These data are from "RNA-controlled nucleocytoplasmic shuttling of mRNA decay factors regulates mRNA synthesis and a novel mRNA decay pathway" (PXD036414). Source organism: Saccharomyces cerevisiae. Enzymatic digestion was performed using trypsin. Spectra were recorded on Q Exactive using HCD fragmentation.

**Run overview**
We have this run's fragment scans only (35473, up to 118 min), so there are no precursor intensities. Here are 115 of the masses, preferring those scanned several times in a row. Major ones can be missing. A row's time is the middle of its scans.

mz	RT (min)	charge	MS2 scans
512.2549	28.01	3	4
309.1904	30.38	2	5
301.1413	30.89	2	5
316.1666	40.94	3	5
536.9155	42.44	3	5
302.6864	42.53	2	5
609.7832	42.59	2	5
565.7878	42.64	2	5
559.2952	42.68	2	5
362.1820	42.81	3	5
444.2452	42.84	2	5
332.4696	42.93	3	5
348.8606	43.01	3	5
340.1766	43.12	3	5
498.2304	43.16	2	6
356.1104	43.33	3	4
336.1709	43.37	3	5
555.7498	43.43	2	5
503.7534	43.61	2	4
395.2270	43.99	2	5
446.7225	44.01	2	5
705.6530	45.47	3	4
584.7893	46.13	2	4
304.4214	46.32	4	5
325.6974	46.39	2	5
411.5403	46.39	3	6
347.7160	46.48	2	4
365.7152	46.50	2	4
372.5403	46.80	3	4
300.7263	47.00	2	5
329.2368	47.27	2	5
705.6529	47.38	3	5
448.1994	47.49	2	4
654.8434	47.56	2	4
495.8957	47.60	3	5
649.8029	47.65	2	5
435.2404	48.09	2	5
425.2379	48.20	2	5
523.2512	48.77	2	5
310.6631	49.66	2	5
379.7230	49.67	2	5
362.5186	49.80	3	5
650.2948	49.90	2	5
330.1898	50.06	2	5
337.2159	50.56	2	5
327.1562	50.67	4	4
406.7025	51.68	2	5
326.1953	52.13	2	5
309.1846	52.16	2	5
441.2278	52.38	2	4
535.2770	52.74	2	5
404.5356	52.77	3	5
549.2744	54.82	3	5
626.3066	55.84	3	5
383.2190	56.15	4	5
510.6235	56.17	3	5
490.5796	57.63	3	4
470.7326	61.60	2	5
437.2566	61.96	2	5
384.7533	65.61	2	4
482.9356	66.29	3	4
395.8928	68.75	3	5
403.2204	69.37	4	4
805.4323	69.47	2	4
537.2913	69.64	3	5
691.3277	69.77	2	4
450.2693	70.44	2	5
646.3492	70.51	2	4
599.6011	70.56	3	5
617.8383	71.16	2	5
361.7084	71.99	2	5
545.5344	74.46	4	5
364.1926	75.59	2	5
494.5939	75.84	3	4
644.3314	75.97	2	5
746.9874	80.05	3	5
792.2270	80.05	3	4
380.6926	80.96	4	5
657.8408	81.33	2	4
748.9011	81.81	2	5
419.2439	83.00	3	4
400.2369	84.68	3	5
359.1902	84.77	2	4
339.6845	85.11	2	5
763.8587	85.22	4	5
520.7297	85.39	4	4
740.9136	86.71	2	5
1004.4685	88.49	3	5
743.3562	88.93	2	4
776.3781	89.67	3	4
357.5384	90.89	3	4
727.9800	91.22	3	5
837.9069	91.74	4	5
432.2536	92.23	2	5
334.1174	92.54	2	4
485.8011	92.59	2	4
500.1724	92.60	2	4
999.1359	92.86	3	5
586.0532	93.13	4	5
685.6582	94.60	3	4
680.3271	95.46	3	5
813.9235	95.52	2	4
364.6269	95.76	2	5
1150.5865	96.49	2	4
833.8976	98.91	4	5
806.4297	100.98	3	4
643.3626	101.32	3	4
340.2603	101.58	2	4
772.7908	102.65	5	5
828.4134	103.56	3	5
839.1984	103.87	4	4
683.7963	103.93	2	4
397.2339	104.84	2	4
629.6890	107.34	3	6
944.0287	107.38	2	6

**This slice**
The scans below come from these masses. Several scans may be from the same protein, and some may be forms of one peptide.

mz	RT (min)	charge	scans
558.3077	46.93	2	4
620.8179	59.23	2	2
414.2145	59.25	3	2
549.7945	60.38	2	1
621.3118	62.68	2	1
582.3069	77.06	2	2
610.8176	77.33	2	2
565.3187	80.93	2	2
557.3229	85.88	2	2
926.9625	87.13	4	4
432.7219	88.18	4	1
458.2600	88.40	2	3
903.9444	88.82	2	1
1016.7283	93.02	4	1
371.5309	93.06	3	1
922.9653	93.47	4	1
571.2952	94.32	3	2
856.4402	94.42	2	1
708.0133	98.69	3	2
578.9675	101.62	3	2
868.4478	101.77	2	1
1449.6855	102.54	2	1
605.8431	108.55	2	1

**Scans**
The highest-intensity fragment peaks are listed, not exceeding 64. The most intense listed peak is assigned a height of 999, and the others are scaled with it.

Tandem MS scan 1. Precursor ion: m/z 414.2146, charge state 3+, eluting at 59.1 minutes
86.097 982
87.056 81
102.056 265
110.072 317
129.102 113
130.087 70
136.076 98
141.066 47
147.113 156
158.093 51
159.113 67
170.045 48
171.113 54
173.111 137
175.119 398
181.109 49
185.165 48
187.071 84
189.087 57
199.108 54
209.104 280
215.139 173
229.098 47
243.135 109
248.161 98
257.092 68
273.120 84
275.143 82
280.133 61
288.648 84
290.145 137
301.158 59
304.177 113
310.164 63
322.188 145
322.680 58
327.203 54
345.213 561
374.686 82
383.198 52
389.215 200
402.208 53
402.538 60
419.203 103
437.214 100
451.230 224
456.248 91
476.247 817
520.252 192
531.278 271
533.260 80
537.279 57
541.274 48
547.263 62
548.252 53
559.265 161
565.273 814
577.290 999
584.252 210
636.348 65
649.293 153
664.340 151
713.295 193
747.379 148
Interpretation: HALENVTSVDR
Est. probability: 0.99
From: m7GpppN-mRNA hydrolase (DCP2, P53550)
Assigned peaks: [(86.097, "immonium L/I"), (87.056, "immonium N"), (102.056, "immonium E"), (110.072, "immonium H"), (158.093, "y1-NH3"), (175.119, "y1"), (181.109, "a2"), (189.087, "int(TS)"), (209.104, "b2"), (215.139, "int(LE-CO)"), (243.135, "int(LE)"), (273.120, "y2-NH3"), (290.145, "y2"), (304.177, "b3-H2O"), (322.188, "b3"), (374.686, "b7-NH3++"), (383.198, "b7++"), (389.215, "y3"), (451.230, "b4"), (456.248, "int(LENV)"), (476.247, "y4"), (537.279, "a5"), (547.263, "b5-H2O"), (548.252, "b5-NH3"), (565.273, "b5"), (577.290, "y5"), (636.348, "a6"), (664.340, "b6"), (747.379, "b7-H2O")]

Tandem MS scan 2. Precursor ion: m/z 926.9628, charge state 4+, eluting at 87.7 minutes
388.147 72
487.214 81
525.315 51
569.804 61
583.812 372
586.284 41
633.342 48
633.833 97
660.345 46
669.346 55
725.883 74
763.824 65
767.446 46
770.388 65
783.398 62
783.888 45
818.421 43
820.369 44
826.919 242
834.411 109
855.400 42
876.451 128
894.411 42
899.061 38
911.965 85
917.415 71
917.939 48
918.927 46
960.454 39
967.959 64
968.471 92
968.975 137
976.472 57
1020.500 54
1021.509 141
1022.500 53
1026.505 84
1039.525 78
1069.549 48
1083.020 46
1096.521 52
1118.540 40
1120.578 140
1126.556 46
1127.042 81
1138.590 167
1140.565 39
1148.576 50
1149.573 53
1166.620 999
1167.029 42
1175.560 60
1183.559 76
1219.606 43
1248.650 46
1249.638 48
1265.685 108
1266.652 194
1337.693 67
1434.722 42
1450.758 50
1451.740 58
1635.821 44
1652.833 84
Interpretation: ELLNM[+15.9949]LHTAVQANSNNNAVSN[+0.9840]GQVPSSQELQHLK selected as M+2
Est. probability: 0.90
From: m7GpppN-mRNA hydrolase (DCP2, P53550)
Assigned peaks: [(388.147, "int(SN[+0.9840]GQ)"), (525.315, "y4"), (569.804, "b10++"), (583.812, "y10++"), (633.342, "y11++"), (633.833, "b11++"), (660.345, "b12-H2O++"), (669.346, "b12++"), (725.883, "y13++"), (767.446, "y6"), (783.398, "y14++"), (826.919, "b15++"), (876.451, "y16++"), (911.965, "y17++"), (967.959, "b18-NH3++"), (968.471, "b8"), (968.975, "y18++"), (976.472, "b18++"), (1021.509, "b9-H2O"), (1022.500, "b9-NH3"), (1039.525, "b9"), (1069.549, "y9"), (1083.020, "y20++"), (1118.540, "b21-NH3++"), (1120.578, "b10-H2O"), (1126.556, "y21++"), (1127.042, "b21++"), (1138.590, "b10"), (1149.573, "y10-NH3"), (1166.620, "y10"), (1183.559, "y22++"), (1248.650, "b11-H2O"), (1249.638, "b11-NH3"), (1265.685, "y11"), (1266.652, "b11"), (1337.693, "b12"), (1434.722, "b13-NH3"), (1450.758, "y13"), (1451.740, "b13"), (1635.821, "y15-NH3"), (1652.833, "b15")]

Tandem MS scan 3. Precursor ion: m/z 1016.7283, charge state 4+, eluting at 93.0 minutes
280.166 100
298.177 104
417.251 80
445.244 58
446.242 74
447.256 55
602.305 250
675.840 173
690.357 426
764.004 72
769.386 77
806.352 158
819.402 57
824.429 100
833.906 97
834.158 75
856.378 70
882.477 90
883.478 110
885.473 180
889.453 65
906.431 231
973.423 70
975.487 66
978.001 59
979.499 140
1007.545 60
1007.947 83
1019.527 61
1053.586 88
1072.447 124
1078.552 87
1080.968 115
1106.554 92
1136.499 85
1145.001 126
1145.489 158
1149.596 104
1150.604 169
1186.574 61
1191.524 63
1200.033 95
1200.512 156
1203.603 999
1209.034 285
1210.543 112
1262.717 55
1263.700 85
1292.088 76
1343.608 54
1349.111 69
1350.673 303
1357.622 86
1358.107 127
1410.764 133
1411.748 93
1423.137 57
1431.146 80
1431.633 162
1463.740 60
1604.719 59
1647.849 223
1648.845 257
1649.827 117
Interpretation: EQSGEHNQQKDQQSSFSSQQQPSIFPSLSEPFANNK
Est. probability: 0.90
From: m7GpppN-mRNA hydrolase (DCP2, P53550)
Assigned peaks: [(280.166, "int(PSI-H2O)"), (298.177, "int(PSI)"), (445.244, "int(PSIF)"), (446.242, "y4"), (602.305, "y11++"), (675.840, "y12++"), (690.357, "y6"), (806.352, "b21+++"), (819.402, "y7"), (824.429, "y15++"), (856.378, "b15++"), (906.431, "y8"), (973.423, "b17++"), (1007.947, "b18-H2O++"), (1019.527, "y9"), (1072.447, "b19-NH3++"), (1080.968, "b19++"), (1106.554, "y10"), (1136.499, "b20-NH3++"), (1145.001, "b20++"), (1186.574, "y11-NH3"), (1200.033, "b21-H2O++"), (1200.512, "b21-NH3++"), (1203.603, "y11"), (1209.034, "b21++"), (1349.111, "b24-NH3++"), (1350.673, "y12"), (1357.622, "b24++"), (1431.146, "b25++"), (1463.740, "y13"), (1647.849, "y15"), (1648.845, "y15 13C")]

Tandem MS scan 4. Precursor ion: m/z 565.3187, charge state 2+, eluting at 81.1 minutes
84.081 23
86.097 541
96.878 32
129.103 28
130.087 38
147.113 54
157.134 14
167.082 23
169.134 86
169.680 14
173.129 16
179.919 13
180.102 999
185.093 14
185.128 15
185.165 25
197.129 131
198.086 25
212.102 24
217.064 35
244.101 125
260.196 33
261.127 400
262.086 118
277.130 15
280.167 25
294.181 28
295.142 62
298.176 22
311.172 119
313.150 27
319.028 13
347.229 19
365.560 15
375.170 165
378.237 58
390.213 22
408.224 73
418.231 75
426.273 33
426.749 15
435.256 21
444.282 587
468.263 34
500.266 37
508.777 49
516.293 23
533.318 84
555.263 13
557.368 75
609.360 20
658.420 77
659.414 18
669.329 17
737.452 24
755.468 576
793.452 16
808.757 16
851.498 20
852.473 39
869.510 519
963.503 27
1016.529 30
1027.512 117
Interpretation: LM[+15.9949]NPTLPSLK
Est. probability: 0.99
From: m7GpppN-mRNA hydrolase (DCP2, P53550)
Assigned peaks: [(84.081, "immonium K-NH3"), (86.097, "immonium L/I"), (129.103, "y1-H2O"), (130.087, "y1-NH3"), (147.113, "y1"), (167.082, "int(PS-H2O)"), (185.093, "int(PS)"), (197.129, "b2-CH4SO"), (212.102, "int(NP)"), (260.196, "y2"), (261.127, "b2"), (262.086, "int(M[+15.9949]N)"), (280.167, "int(LPS-H2O)"), (295.142, "int(NPT-H2O)"), (298.176, "int(LPS)"), (311.172, "b3-CH4SO"), (313.150, "int(NPT)"), (347.229, "y3"), (375.170, "b3"), (378.237, "y7++"), (408.224, "b4-CH4SO"), (426.273, "y4-H2O"), (426.749, "y8-NH3++"), (435.256, "y8++"), (444.282, "y4"), (500.266, "y9-NH3++"), (508.777, "y9++"), (533.318, "prec-CH4SO++"), (555.263, "b5-H2O"), (557.368, "y5"), (609.360, "int(PTLPSL)"), (658.420, "y6"), (669.329, "b6-NH3"), (737.452, "y7-H2O"), (755.468, "y7"), (851.498, "y8-H2O"), (869.510, "y8")]

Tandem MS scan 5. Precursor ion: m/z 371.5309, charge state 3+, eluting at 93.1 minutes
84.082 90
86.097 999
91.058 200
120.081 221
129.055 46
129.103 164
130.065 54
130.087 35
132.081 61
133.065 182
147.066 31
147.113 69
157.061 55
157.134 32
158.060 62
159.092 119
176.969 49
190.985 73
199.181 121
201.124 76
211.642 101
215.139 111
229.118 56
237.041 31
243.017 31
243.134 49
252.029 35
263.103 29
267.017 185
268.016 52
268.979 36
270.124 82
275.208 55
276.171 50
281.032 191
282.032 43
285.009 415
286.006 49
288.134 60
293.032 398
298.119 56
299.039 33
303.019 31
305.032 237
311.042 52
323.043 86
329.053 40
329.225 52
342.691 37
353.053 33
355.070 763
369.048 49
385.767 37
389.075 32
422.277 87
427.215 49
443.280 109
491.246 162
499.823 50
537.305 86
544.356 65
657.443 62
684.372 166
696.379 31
Interpretation: IEWFDFKK
Est. probability: 0.99
From: m7GpppN-mRNA hydrolase (DCP2, P53550)
Assigned peaks: [(84.082, "immonium K-NH3"), (86.097, "immonium L/I"), (120.081, "immonium F"), (129.103, "y1-H2O"), (130.087, "y1-NH3"), (147.113, "y1"), (159.092, "immonium W"), (211.642, "y3++"), (215.139, "a2"), (243.134, "b2"), (275.208, "y2"), (342.691, "y5++"), (422.277, "y3"), (427.215, "y6-NH3++"), (491.246, "y7-H2O++"), (537.305, "y4"), (684.372, "y5")]

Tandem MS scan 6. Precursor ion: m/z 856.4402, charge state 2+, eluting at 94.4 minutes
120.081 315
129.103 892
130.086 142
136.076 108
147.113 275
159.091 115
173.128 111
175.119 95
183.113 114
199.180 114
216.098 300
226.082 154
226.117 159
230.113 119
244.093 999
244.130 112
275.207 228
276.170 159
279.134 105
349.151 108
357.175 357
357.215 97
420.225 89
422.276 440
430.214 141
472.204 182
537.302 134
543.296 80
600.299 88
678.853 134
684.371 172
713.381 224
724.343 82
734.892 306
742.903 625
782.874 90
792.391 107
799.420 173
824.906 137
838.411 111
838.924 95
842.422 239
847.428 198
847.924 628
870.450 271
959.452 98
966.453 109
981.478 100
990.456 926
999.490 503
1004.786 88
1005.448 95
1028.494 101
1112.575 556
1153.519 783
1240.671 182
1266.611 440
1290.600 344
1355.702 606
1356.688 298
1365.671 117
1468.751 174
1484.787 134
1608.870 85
Against scan 5, the neutral mass is about 599.29 Da heavier. Recurring here: scan 5's y1, y2, y3, y4 and y5. Shifted by that mass: scan 5's b2 to 842.422 (b7 here).
Interpretation: NEIDKIEWFDFKK
Est. probability: 0.99
From: m7GpppN-mRNA hydrolase (DCP2, P53550)
Assigned peaks: [(120.081, "immonium F"), (129.103, "y1-H2O"), (130.086, "y1-NH3"), (147.113, "y1"), (159.091, "immonium W"), (216.098, "a2"), (226.082, "b2-H2O"), (244.093, "b2"), (244.130, "int(DK)"), (275.207, "y2"), (276.170, "int(FK)"), (357.175, "b3"), (357.215, "int(IDK)"), (422.276, "y3"), (472.204, "b4"), (537.302, "y4"), (600.299, "b5"), (684.371, "y5"), (713.381, "b6"), (734.892, "y11++"), (799.420, "y12++"), (842.422, "b7"), (847.428, "prec-H2O++"), (847.924, "prec-NH3++"), (870.450, "y6"), (981.478, "y7-H2O"), (999.490, "y7"), (1028.494, "b8"), (1112.575, "y8"), (1240.671, "y9"), (1290.600, "b10"), (1355.702, "y10")]

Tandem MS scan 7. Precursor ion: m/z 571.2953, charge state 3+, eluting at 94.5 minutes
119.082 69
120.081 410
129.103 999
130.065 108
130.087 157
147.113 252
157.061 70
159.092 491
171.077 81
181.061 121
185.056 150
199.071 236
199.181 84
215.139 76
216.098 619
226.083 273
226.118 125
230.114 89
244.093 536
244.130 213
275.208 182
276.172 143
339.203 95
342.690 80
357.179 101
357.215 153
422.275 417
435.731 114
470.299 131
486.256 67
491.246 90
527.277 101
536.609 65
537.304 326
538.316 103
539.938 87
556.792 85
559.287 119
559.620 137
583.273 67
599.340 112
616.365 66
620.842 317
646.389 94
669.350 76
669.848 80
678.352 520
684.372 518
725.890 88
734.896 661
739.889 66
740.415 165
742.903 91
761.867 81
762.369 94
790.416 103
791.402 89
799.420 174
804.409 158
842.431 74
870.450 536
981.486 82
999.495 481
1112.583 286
Same neutral mass as scan 6, in a different charge state and at about the same time. Recurring here: that scan's y3, y4, y5, y6, y7, y8, y11++ and y12++.
Interpretation: NEIDKIEWFDFKK
Est. probability: 0.99
From: m7GpppN-mRNA hydrolase (DCP2, P53550)
Assigned peaks: [(120.081, "immonium F"), (129.103, "y1-H2O"), (130.087, "y1-NH3"), (147.113, "y1"), (159.092, "immonium W"), (216.098, "a2"), (226.083, "b2-H2O"), (244.093, "b2"), (244.130, "int(DK)"), (275.208, "y2"), (276.172, "int(FK)"), (342.690, "y5++"), (357.179, "b3"), (357.215, "int(IDK)"), (422.275, "y3"), (435.731, "y6++"), (470.299, "int(IDKI)"), (486.256, "int(EIDK)"), (491.246, "y7-H2O++"), (537.304, "y4"), (556.792, "y8++"), (583.273, "b5-NH3"), (620.842, "y9++"), (669.350, "y10-H2O++"), (669.848, "y10-NH3++"), (678.352, "y10++"), (684.372, "y5"), (725.890, "y11-H2O++"), (734.896, "y11++"), (790.416, "y12-H2O++"), (799.420, "y12++"), (842.431, "b7"), (870.450, "y6"), (981.486, "y7-H2O"), (999.495, "y7"), (1112.583, "y8")]

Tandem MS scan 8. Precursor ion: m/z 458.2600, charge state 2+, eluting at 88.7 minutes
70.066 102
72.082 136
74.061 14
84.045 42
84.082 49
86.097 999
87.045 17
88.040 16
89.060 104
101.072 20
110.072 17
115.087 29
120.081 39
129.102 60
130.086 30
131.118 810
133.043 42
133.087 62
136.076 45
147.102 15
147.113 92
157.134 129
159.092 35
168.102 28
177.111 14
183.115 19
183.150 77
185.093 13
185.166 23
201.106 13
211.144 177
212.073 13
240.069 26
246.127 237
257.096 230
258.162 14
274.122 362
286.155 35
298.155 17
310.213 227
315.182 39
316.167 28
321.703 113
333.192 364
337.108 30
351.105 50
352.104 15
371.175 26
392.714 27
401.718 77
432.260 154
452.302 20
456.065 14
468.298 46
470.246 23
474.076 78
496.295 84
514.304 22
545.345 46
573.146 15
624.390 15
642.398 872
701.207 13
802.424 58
Interpretation: LC[+57.0215]PLVWK
Est. probability: 0.99
From: m7GpppN-mRNA hydrolase (DCP2, P53550)
Assigned peaks: [(70.066, "immonium P"), (72.082, "immonium V"), (84.082, "immonium K-NH3"), (86.097, "immonium L/I"), (129.102, "y1-H2O"), (130.086, "y1-NH3"), (133.043, "immonium C(cam)"), (147.113, "y1"), (159.092, "immonium W"), (183.150, "int(PL-CO)"), (211.144, "int(PL)"), (246.127, "a2"), (258.162, "int(VW-CO)"), (274.122, "b2"), (286.155, "int(VW)"), (310.213, "int(PLV)"), (315.182, "y2-H2O"), (316.167, "y2-NH3"), (321.703, "y5++"), (333.192, "y2"), (371.175, "b3"), (401.718, "y6++"), (432.260, "y3"), (470.246, "int(C[+57.0215]PLV)"), (496.295, "int(PLVW)"), (545.345, "y4"), (642.398, "y5"), (802.424, "y6")]

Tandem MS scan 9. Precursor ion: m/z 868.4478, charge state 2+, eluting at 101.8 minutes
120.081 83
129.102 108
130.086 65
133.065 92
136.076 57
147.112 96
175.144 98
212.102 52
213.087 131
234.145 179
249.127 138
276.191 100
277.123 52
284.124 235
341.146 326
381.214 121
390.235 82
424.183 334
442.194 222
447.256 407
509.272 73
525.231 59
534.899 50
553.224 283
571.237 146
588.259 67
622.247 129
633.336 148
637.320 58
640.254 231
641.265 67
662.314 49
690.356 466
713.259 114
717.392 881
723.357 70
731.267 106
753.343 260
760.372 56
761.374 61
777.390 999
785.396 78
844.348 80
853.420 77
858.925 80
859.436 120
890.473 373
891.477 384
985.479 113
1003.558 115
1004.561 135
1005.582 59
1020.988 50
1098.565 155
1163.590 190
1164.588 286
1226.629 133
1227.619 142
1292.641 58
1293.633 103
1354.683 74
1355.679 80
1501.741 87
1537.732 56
Interpretation: WDIRVDEALQQFSK selected as M+1
Est. probability: 0.99
From: m7GpppN-mRNA hydrolase (DCP2, P53550)
Assigned peaks: [(120.081, "immonium F"), (129.102, "y1-H2O"), (130.086, "y1-NH3"), (147.112, "y1"), (234.145, "y2"), (381.214, "y3"), (509.272, "y4"), (637.320, "y5"), (717.392, "y12++"), (785.396, "b6"), (858.925, "prec-H2O++"), (859.436, "prec-NH3++"), (985.479, "b8"), (1098.565, "b9"), (1164.588, "y10"), (1226.629, "b10"), (1354.683, "b11"), (1355.679, "b11 13C"), (1501.741, "b12")]

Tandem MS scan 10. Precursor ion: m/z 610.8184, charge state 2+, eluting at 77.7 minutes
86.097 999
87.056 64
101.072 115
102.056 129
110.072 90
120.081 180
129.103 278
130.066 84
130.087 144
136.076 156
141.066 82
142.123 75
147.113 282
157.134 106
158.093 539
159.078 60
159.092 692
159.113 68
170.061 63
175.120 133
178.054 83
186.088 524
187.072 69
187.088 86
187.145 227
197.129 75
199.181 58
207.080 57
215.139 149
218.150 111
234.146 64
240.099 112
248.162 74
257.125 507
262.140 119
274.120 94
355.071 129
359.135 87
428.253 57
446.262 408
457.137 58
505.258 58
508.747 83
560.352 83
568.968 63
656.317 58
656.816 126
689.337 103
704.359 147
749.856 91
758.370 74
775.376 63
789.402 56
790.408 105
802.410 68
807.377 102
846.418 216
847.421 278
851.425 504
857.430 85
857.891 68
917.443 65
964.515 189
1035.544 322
Interpretation: [+57.0215]-GAAIFNENLSK
Est. probability: 0.60
Also possible: other (0.40)
From: m7GpppN-mRNA hydrolase (DCP2, P53550), if the peptide is right
Assigned peaks: [(86.097, "immonium L/I"), (87.056, "a1"), (102.056, "immonium E"), (120.081, "immonium F"), (129.103, "y1-H2O"), (130.087, "y1-NH3"), (147.113, "y1"), (158.093, "a2"), (186.088, "b2"), (234.146, "y2"), (257.125, "b3"), (704.359, "y6"), (851.425, "y7"), (964.515, "y8"), (1035.544, "y9")]

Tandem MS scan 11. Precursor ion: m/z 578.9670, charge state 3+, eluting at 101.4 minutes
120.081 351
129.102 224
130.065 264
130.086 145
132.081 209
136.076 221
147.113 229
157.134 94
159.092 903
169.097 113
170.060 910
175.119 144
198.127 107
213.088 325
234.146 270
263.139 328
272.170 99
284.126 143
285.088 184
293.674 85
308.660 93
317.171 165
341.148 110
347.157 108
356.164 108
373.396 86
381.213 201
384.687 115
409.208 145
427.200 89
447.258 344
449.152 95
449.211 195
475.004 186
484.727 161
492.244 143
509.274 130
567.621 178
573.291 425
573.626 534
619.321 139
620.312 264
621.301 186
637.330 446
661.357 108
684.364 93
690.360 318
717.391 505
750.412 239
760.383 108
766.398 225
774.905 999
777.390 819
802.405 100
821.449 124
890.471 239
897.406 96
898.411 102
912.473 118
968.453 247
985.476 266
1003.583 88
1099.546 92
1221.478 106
Interpretation: WDIRVDEALQQFSK
Est. probability: 0.99
From: m7GpppN-mRNA hydrolase (DCP2, P53550)
Assigned peaks: [(120.081, "immonium F"), (129.102, "y1-H2O"), (130.086, "y1-NH3"), (147.113, "y1"), (159.092, "immonium W"), (234.146, "y2"), (381.213, "y3"), (384.687, "b6-NH3++"), (449.211, "b7-NH3++"), (484.727, "b8-NH3++"), (492.244, "y4-NH3"), (509.274, "y4"), (573.291, "prec-NH3+++"), (573.626, "prec-NH3+++ 13C"), (619.321, "y5-H2O"), (620.312, "y5-NH3"), (637.330, "y5"), (717.391, "y12++"), (750.412, "y6"), (766.398, "y13-NH3++"), (774.905, "y13++"), (821.449, "y7"), (897.406, "b7-NH3"), (898.411, "b7-NH3 13C"), (968.453, "b8-NH3"), (985.476, "b8")]

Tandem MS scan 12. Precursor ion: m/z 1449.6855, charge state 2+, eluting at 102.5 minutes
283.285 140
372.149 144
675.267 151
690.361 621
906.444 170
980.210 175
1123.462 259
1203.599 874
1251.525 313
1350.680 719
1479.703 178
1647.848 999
Compared with scan 3, the neutral mass is about 1165.53 Da lighter. The peaks in common include that scan's y6, y8, y11, y12 and y15.
Interpretation: DQQSSFSSQQQPSIFPSLSEPFANNK
Est. probability: 0.90
From: m7GpppN-mRNA hydrolase (DCP2, P53550)
Assigned peaks: [(372.149, "b3"), (675.267, "b6-H2O"), (690.361, "y6"), (906.444, "y8"), (1123.462, "b10"), (1203.599, "y11"), (1251.525, "b11"), (1350.680, "y12"), (1647.848, "y15")]

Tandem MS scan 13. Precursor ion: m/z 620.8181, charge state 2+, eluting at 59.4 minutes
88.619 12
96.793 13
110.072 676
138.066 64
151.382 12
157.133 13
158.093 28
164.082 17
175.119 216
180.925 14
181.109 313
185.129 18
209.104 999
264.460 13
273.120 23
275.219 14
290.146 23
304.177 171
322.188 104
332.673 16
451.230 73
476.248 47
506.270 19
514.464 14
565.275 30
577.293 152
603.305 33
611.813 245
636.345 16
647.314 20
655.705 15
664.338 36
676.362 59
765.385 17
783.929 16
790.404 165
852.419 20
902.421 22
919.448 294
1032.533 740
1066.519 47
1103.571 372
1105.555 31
The same neutral mass as scan 1, in a different charge state and at about the same time. The peaks in common include that scan's b3, b4, b5, b6, y1, y2, y4 and y5.
Interpretation: HALENVTSVDR
Est. probability: 0.99
From: m7GpppN-mRNA hydrolase (DCP2, P53550)
Assigned peaks: [(110.072, "immonium H"), (157.133, "int(AL-CO)"), (158.093, "y1-NH3"), (175.119, "y1"), (181.109, "a2"), (185.129, "int(AL)"), (209.104, "b2"), (273.120, "y2-NH3"), (290.146, "y2"), (304.177, "b3-H2O"), (322.188, "b3"), (332.673, "b6++"), (451.230, "b4"), (476.248, "y4"), (565.275, "b5"), (577.293, "y5"), (611.813, "prec-H2O++"), (636.345, "a6"), (647.314, "b6-NH3"), (664.338, "b6"), (676.362, "y6"), (765.385, "b7"), (790.404, "y7"), (852.419, "b8"), (902.421, "y8-NH3"), (919.448, "y8"), (1032.533, "y9"), (1066.519, "b10"), (1103.571, "y10")]

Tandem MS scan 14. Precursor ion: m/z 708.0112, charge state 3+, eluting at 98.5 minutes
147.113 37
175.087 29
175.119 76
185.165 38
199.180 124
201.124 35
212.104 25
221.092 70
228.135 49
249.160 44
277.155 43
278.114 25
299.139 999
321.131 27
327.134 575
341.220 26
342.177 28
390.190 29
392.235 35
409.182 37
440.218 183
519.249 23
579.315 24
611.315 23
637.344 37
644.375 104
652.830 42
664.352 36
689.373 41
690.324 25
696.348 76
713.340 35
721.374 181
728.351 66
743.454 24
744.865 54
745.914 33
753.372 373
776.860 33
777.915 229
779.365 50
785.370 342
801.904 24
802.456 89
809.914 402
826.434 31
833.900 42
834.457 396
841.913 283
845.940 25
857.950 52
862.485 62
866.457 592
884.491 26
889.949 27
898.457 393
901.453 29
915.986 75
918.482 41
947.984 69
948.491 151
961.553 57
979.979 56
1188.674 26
Interpretation: YYLINSM[+31.9898]MRPLSM[+15.9949]WLR
Est. probability: 0.20
Also possible: YYLINSMM[+31.9898]RPLSM[+15.9949]WLR (0.15); other (0.65)
The peaks do not settle the modification site.
From: m7GpppN-mRNA hydrolase (DCP2, P53550), if the peptide is right
Assigned peaks for the leading candidate: [(175.119, "y1"), (201.124, "int(LS)"), (228.135, "int(IN)"), (249.160, "int(YL-CO)"), (277.155, "int(YL)"), (299.139, "a2"), (327.134, "b2"), (341.220, "int(LIN)"), (440.218, "b3"), (696.348, "y11-CH4SO++"), (728.351, "y11++"), (753.372, "y12-CH4SO++"), (776.860, "y12-NH3++"), (785.370, "y12++"), (809.914, "y13-CH4SO++"), (841.913, "y13++"), (866.457, "y14-CH4SO++"), (889.949, "y14-NH3++"), (898.457, "y14++"), (901.453, "y7-NH3"), (918.482, "y7"), (947.984, "y15-CH4SO++"), (948.491, "y15-CH4SO++ 13C"), (979.979, "y15++")]

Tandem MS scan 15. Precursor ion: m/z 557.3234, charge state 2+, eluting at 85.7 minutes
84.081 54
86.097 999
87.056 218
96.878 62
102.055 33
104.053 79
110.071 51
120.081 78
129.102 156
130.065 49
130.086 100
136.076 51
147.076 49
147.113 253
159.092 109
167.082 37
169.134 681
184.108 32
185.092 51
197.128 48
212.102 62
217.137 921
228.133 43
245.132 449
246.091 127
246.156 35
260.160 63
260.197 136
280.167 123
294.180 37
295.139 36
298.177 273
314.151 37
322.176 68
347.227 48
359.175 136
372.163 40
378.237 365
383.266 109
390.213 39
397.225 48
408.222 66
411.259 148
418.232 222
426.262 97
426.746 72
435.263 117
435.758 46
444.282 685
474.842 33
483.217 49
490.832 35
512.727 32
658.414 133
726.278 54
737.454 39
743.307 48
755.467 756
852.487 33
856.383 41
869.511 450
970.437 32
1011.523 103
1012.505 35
Against scan 4, the neutral mass is about 15.99 Da lighter. Shared peaks include scan 4's y2, y3, y4, y6, y7, y7++, y8 and y8++. Moved by the same mass: that scan's b2 to 245.132, b3 to 359.175.
Interpretation: LMNPTLPSLK
Est. probability: 0.99
From: m7GpppN-mRNA hydrolase (DCP2, P53550)
Assigned peaks: [(84.081, "immonium K-NH3"), (86.097, "immonium L/I"), (87.056, "immonium N"), (104.053, "immonium M"), (129.102, "y1-H2O"), (130.086, "y1-NH3"), (147.113, "y1"), (167.082, "int(PS-H2O)"), (184.108, "int(NP-CO)"), (185.092, "int(PS)"), (212.102, "int(NP)"), (217.137, "a2"), (245.132, "b2"), (246.091, "int(MN)"), (260.197, "y2"), (280.167, "int(LPS-H2O)"), (298.177, "int(LPS)"), (347.227, "y3"), (359.175, "b3"), (378.237, "y7++"), (411.259, "int(LPSL)"), (426.746, "y8-NH3++"), (435.263, "y8++"), (444.282, "y4"), (658.414, "y6"), (737.454, "y7-H2O"), (755.467, "y7"), (852.487, "y8-NH3"), (869.511, "y8")]

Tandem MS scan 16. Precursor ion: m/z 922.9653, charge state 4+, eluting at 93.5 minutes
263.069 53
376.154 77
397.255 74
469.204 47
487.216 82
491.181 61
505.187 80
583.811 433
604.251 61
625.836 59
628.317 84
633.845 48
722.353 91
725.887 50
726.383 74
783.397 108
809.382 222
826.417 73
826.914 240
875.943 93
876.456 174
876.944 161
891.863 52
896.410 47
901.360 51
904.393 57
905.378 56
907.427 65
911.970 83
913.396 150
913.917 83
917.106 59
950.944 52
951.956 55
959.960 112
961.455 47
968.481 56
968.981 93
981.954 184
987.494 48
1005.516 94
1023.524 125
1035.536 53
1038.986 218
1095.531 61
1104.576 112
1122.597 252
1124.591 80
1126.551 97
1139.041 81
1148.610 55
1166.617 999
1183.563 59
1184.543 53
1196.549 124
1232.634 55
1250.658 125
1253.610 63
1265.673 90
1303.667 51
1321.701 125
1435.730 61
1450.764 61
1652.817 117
Interpretation: ELLNMLHTAVQANSNNNAVSN[+0.9840]GQVPSSQELQHLK selected as M+2
Est. probability: 0.90
From: m7GpppN-mRNA hydrolase (DCP2, P53550)
Assigned peaks: [(397.255, "y3"), (583.811, "y10++"), (625.836, "b11++"), (722.353, "y20+++"), (725.887, "y13++"), (726.383, "y13++ 13C"), (783.397, "y14++"), (826.914, "y15++"), (875.943, "b16++"), (876.456, "y16++"), (911.970, "y17++"), (959.960, "b18-NH3++"), (968.481, "b18++"), (968.981, "y18++"), (1005.516, "b9-H2O"), (1023.524, "b9"), (1104.576, "b10-H2O"), (1122.597, "b10"), (1126.551, "y21++"), (1139.041, "b22-NH3++"), (1148.610, "y10-H2O"), (1166.617, "y10"), (1183.563, "y22++"), (1232.634, "b11-H2O"), (1250.658, "b11"), (1265.673, "y11"), (1303.667, "b12-H2O"), (1321.701, "b12"), (1435.730, "b13"), (1450.764, "y13"), (1652.817, "y15")]

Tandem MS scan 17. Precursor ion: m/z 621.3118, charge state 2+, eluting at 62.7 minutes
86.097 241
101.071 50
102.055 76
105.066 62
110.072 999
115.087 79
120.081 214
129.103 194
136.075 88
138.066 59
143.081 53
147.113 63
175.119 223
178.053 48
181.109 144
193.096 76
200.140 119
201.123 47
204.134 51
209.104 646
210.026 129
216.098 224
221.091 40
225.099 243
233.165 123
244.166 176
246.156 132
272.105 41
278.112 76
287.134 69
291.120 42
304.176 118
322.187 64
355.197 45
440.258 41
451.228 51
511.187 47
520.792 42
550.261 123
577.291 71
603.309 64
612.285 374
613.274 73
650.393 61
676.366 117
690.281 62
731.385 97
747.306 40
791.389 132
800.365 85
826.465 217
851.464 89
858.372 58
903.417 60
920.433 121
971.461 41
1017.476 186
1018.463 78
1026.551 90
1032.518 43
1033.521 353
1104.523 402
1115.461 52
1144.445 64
Compared with scan 1, this peptide measures about 0.99 Da heavier. Shared peaks include scan 1's b2, b3, b4, y1 and y5.
Interpretation: HALEN[+0.9840]VTSVDR
Est. probability: 0.98
From: m7GpppN-mRNA hydrolase (DCP2, P53550)
Assigned peaks: [(86.097, "immonium L/I"), (102.055, "immonium E"), (110.072, "immonium H"), (175.119, "y1"), (181.109, "a2"), (209.104, "b2"), (304.176, "b3-H2O"), (322.187, "b3"), (451.228, "b4"), (577.291, "y5"), (676.366, "y6"), (791.389, "y7"), (903.417, "y8-NH3"), (920.433, "y8"), (1033.521, "y9")]

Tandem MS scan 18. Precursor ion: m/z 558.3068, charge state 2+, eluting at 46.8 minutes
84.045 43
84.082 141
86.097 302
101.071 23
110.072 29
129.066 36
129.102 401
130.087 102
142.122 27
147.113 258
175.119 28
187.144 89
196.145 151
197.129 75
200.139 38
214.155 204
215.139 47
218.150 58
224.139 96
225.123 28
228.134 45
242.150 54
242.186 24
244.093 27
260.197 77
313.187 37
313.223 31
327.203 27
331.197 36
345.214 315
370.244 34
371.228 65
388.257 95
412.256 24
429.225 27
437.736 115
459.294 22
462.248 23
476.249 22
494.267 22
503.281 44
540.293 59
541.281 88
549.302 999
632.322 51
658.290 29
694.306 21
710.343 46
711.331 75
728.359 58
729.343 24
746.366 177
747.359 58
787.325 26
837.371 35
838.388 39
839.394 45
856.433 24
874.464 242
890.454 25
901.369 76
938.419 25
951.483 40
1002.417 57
Interpretation: QIKNEDQLK
Est. probability: 0.99
From: m7GpppN-mRNA hydrolase (DCP2, P53550)
Assigned peaks: [(84.045, "immonium E-H2O"), (84.082, "immonium K-NH3"), (86.097, "immonium L/I"), (101.071, "a1"), (129.102, "y1-H2O"), (130.087, "y1-NH3"), (147.113, "y1"), (214.155, "a2"), (224.139, "b2-H2O"), (225.123, "b2-NH3"), (242.150, "b2"), (242.186, "y2-H2O"), (244.093, "int(NE)"), (260.197, "y2"), (370.244, "b3"), (371.228, "y3-NH3"), (388.257, "y3"), (429.225, "y7-NH3++"), (437.736, "y7++"), (476.249, "b8-H2O++"), (503.281, "y4"), (549.302, "prec-H2O++"), (632.322, "y5"), (710.343, "b6-H2O"), (711.331, "b6-NH3"), (728.359, "b6"), (729.343, "y6-NH3"), (746.366, "y6"), (839.394, "b7-NH3"), (874.464, "y7"), (951.483, "b8-H2O")]

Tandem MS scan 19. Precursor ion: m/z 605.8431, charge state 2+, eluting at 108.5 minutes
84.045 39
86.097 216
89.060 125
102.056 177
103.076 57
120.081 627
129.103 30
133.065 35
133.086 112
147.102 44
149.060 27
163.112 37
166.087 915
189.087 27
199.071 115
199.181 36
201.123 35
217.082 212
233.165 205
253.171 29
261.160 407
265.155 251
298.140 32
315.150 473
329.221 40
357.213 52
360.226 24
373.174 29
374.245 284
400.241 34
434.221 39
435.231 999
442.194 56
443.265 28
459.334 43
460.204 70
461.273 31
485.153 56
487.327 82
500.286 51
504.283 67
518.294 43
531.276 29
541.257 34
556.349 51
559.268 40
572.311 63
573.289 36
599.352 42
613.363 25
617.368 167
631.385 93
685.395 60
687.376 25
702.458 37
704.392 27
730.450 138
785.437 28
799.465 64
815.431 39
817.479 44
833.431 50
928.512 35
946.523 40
Interpretation: IFLISGVSEVF
Est. probability: 0.99
From: m7GpppN-mRNA hydrolase (DCP2, P53550)
Assigned peaks: [(84.045, "immonium E-H2O"), (86.097, "immonium L/I"), (102.056, "immonium E"), (120.081, "immonium F"), (166.087, "y1"), (189.087, "int(SE-CO)"), (199.071, "int(SE-H2O)"), (201.123, "int(IS)"), (217.082, "int(SE)"), (233.165, "a2"), (261.160, "b2"), (265.155, "y2"), (357.213, "int(ISGV)"), (373.174, "int(GVSE)"), (374.245, "b3"), (459.334, "a4"), (487.327, "b4"), (556.349, "b5-H2O"), (631.385, "b6"), (702.458, "a7"), (730.450, "b7"), (799.465, "b8-H2O"), (817.479, "b8"), (928.512, "b9-H2O"), (946.523, "b9")]

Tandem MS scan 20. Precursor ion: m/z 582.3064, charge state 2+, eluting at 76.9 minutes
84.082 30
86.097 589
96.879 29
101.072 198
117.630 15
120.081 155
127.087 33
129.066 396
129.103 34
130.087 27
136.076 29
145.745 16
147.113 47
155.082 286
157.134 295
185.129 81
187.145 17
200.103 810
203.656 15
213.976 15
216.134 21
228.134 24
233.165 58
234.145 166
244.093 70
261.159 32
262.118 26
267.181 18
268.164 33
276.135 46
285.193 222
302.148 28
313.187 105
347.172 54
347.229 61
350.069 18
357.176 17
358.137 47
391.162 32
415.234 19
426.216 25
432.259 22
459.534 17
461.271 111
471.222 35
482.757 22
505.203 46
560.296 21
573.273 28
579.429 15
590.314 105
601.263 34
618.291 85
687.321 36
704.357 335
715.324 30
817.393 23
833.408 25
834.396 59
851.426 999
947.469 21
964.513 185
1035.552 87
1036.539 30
Interpretation: GAAIFNENLSK
Est. probability: 0.99
From: m7GpppN-mRNA hydrolase (DCP2, P53550)
Assigned peaks: [(84.082, "immonium K-NH3"), (86.097, "immonium L/I"), (101.072, "a2"), (120.081, "immonium F"), (129.066, "b2"), (129.103, "y1-H2O"), (130.087, "y1-NH3"), (147.113, "y1"), (157.134, "int(AI-CO)"), (185.129, "int(AI)"), (200.103, "b3"), (216.134, "y2-H2O"), (228.134, "int(NL)"), (233.165, "int(IF-CO)"), (234.145, "y2"), (244.093, "int(NE)"), (261.159, "int(IF)"), (262.118, "int(FN)"), (285.193, "a4"), (313.187, "b4"), (347.229, "y3"), (357.176, "int(ENL)"), (358.137, "int(NEN)"), (391.162, "int(FNE)"), (426.216, "y7++"), (461.271, "y4"), (471.222, "int(NENL)"), (482.757, "y8++"), (505.203, "int(FNEN)"), (590.314, "y5"), (704.357, "y6"), (817.393, "b8"), (833.408, "y7-H2O"), (834.396, "y7-NH3"), (851.426, "y7"), (964.513, "y8"), (1035.552, "y9")]

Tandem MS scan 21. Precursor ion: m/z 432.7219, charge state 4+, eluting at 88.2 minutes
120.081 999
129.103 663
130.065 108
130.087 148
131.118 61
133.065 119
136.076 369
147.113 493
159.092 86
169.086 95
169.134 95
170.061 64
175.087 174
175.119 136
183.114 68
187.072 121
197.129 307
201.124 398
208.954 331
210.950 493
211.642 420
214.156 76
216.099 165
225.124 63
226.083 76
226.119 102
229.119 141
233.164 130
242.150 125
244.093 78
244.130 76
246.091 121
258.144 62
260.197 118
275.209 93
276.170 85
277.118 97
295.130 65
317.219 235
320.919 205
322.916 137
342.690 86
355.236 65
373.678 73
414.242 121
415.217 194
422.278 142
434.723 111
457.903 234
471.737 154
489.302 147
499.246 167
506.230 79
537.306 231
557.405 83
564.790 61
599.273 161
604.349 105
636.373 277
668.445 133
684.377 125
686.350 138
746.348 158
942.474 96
Relative to scan 6, this peptide measures about 15.99 Da heavier. Recurring here: scan 6's b2, y1, y2, y3, y4 and y5.
Interpretation: NEIDKIEW[+15.9949]FDFKK
Est. probability: 0.70
Also possible: other (0.30)
From: m7GpppN-mRNA hydrolase (DCP2, P53550), if the peptide is right
Assigned peaks: [(120.081, "immonium F"), (129.103, "y1-H2O"), (130.087, "y1-NH3"), (147.113, "y1"), (159.092, "immonium W"), (211.642, "y3++"), (216.099, "a2"), (226.083, "b2-H2O"), (244.093, "b2"), (275.209, "y2"), (342.690, "y5++"), (422.278, "y3"), (434.723, "y6-H2O++"), (457.903, "y10+++"), (499.246, "y7-H2O++"), (537.306, "y4"), (564.790, "y8++"), (684.377, "y5"), (686.350, "y10++")]

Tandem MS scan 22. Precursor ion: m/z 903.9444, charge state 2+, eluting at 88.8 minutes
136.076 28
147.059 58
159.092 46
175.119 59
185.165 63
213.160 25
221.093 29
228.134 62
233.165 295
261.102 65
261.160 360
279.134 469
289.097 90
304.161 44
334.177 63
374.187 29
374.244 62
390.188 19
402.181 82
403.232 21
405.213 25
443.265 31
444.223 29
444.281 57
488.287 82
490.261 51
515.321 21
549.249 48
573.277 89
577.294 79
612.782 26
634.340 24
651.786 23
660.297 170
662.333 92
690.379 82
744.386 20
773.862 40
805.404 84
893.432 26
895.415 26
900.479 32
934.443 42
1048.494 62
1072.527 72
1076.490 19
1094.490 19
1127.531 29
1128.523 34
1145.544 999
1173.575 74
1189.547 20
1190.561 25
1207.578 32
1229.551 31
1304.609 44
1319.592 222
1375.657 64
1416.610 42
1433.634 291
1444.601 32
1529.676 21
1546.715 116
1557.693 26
Interpretation: FIINC[+71.0371]PNEDLSSVER
Est. probability: 0.90
From: m7GpppN-mRNA hydrolase (DCP2, P53550)
Assigned peaks: [(175.119, "y1"), (228.134, "int(IN)"), (233.165, "a2"), (261.102, "int(NC[+71.0371]-CO)"), (261.160, "b2"), (289.097, "int(NC[+71.0371])"), (304.161, "y2"), (374.244, "b3"), (402.181, "int(INC[+71.0371])"), (403.232, "y3"), (488.287, "b4"), (490.261, "y4"), (573.277, "y10++"), (577.294, "y5"), (634.340, "a5"), (651.786, "y11-NH3++"), (660.297, "y11++"), (662.333, "b5"), (690.379, "y6"), (773.862, "y13++"), (805.404, "y7"), (934.443, "y8"), (1048.494, "y9"), (1127.531, "y10-H2O"), (1128.523, "y10-NH3"), (1145.544, "y10"), (1319.592, "y11"), (1416.610, "y12-NH3"), (1433.634, "y12"), (1546.715, "y13")]

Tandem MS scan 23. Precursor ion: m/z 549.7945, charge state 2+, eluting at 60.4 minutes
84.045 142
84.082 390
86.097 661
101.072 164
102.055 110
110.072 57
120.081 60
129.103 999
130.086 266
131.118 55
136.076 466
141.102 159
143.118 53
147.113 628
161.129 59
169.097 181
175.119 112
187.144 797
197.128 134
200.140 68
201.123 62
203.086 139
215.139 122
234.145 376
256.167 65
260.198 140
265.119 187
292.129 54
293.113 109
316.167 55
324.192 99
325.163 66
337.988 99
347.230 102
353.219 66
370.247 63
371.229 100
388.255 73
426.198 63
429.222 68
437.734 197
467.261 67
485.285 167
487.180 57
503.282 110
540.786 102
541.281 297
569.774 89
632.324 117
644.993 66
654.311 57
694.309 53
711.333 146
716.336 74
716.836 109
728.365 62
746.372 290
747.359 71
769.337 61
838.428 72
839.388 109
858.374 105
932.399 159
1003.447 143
Against scan 18, this peptide measures about 17.02 Da lighter. Shared peaks include that scan's y1, y2, y3, y4, y5, y6 and y7++. Moved by the same mass: that scan's b3 to 353.219, b6 to 711.333.
Interpretation: [-17.0265]-QIKNEDQLK
Est. probability: 0.99
From: m7GpppN-mRNA hydrolase (DCP2, P53550)
Assigned peaks: [(84.045, "a1"), (84.082, "immonium K-NH3"), (86.097, "immonium L/I"), (101.072, "immonium Q"), (102.055, "immonium E"), (129.103, "y1-H2O"), (130.086, "y1-NH3"), (147.113, "y1"), (197.128, "a2"), (260.198, "y2"), (353.219, "b3"), (370.247, "y3-H2O"), (371.229, "y3-NH3"), (388.255, "y3"), (429.222, "y7-NH3++"), (437.734, "y7++"), (467.261, "b4"), (487.180, "int(NEDQ)"), (503.282, "y4"), (540.786, "prec-H2O++"), (541.281, "prec-NH3++"), (632.324, "y5"), (694.309, "b6-NH3"), (711.333, "b6"), (728.365, "y6-H2O"), (746.372, "y6"), (839.388, "b7")]

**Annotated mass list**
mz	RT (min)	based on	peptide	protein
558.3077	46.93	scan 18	QIKNEDQLK	DCP2
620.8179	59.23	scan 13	HALENVTSVDR	DCP2
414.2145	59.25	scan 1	HALENVTSVDR	DCP2
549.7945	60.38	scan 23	[-17.0265]-QIKNEDQLK	DCP2
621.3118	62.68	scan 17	HALEN[+0.9840]VTSVDR	DCP2
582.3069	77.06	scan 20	GAAIFNENLSK	DCP2
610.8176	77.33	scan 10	[+57.0215]-GAAIFNENLSK (uncertain)	DCP2, if the peptide is right
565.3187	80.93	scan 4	LM[+15.9949]NPTLPSLK	DCP2
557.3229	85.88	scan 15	LMNPTLPSLK	DCP2
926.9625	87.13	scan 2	ELLNM[+15.9949]LHTAVQANSNNNAVSN[+0.9840]GQVPSSQELQHLK selected as M+2	DCP2
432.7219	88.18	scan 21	NEIDKIEW[+15.9949]FDFKK (uncertain)	DCP2, if the peptide is right
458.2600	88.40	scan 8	LC[+57.0215]PLVWK	DCP2
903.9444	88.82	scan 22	FIINC[+71.0371]PNEDLSSVER	DCP2
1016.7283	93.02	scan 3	EQSGEHNQQKDQQSSFSSQQQPSIFPSLSEPFANNK	DCP2
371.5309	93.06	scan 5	IEWFDFKK	DCP2
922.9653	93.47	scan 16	ELLNMLHTAVQANSNNNAVSN[+0.9840]GQVPSSQELQHLK selected as M+2	DCP2
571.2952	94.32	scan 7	NEIDKIEWFDFKK	DCP2
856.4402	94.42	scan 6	NEIDKIEWFDFKK	DCP2
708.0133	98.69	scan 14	YYLINSM[+31.9898]MRPLSM[+15.9949]WLR (only a guess)	DCP2, if the peptide is right
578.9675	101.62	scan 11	WDIRVDEALQQFSK	DCP2
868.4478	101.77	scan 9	WDIRVDEALQQFSK selected as M+1	DCP2
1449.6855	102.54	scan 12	DQQSSFSSQQQPSIFPSLSEPFANNK	DCP2
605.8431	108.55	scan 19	IFLISGVSEVF	DCP2

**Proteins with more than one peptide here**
- Scans 1, 2, 3, 4, 5, 6, 7, 8, 9, 11, 12, 13, 15, 16, 17, 18, 19, 20, 22 and 23: 13 peptides of m7GpppN-mRNA hydrolase (DCP2, P53550). These scans cover residues 7-17, 26-40, 58-67, 78-98, 107-117, 179-189, 197-209, 240-248 and 272-341 of its 970 residues. Scans 10, 14 and 21 may belong here too.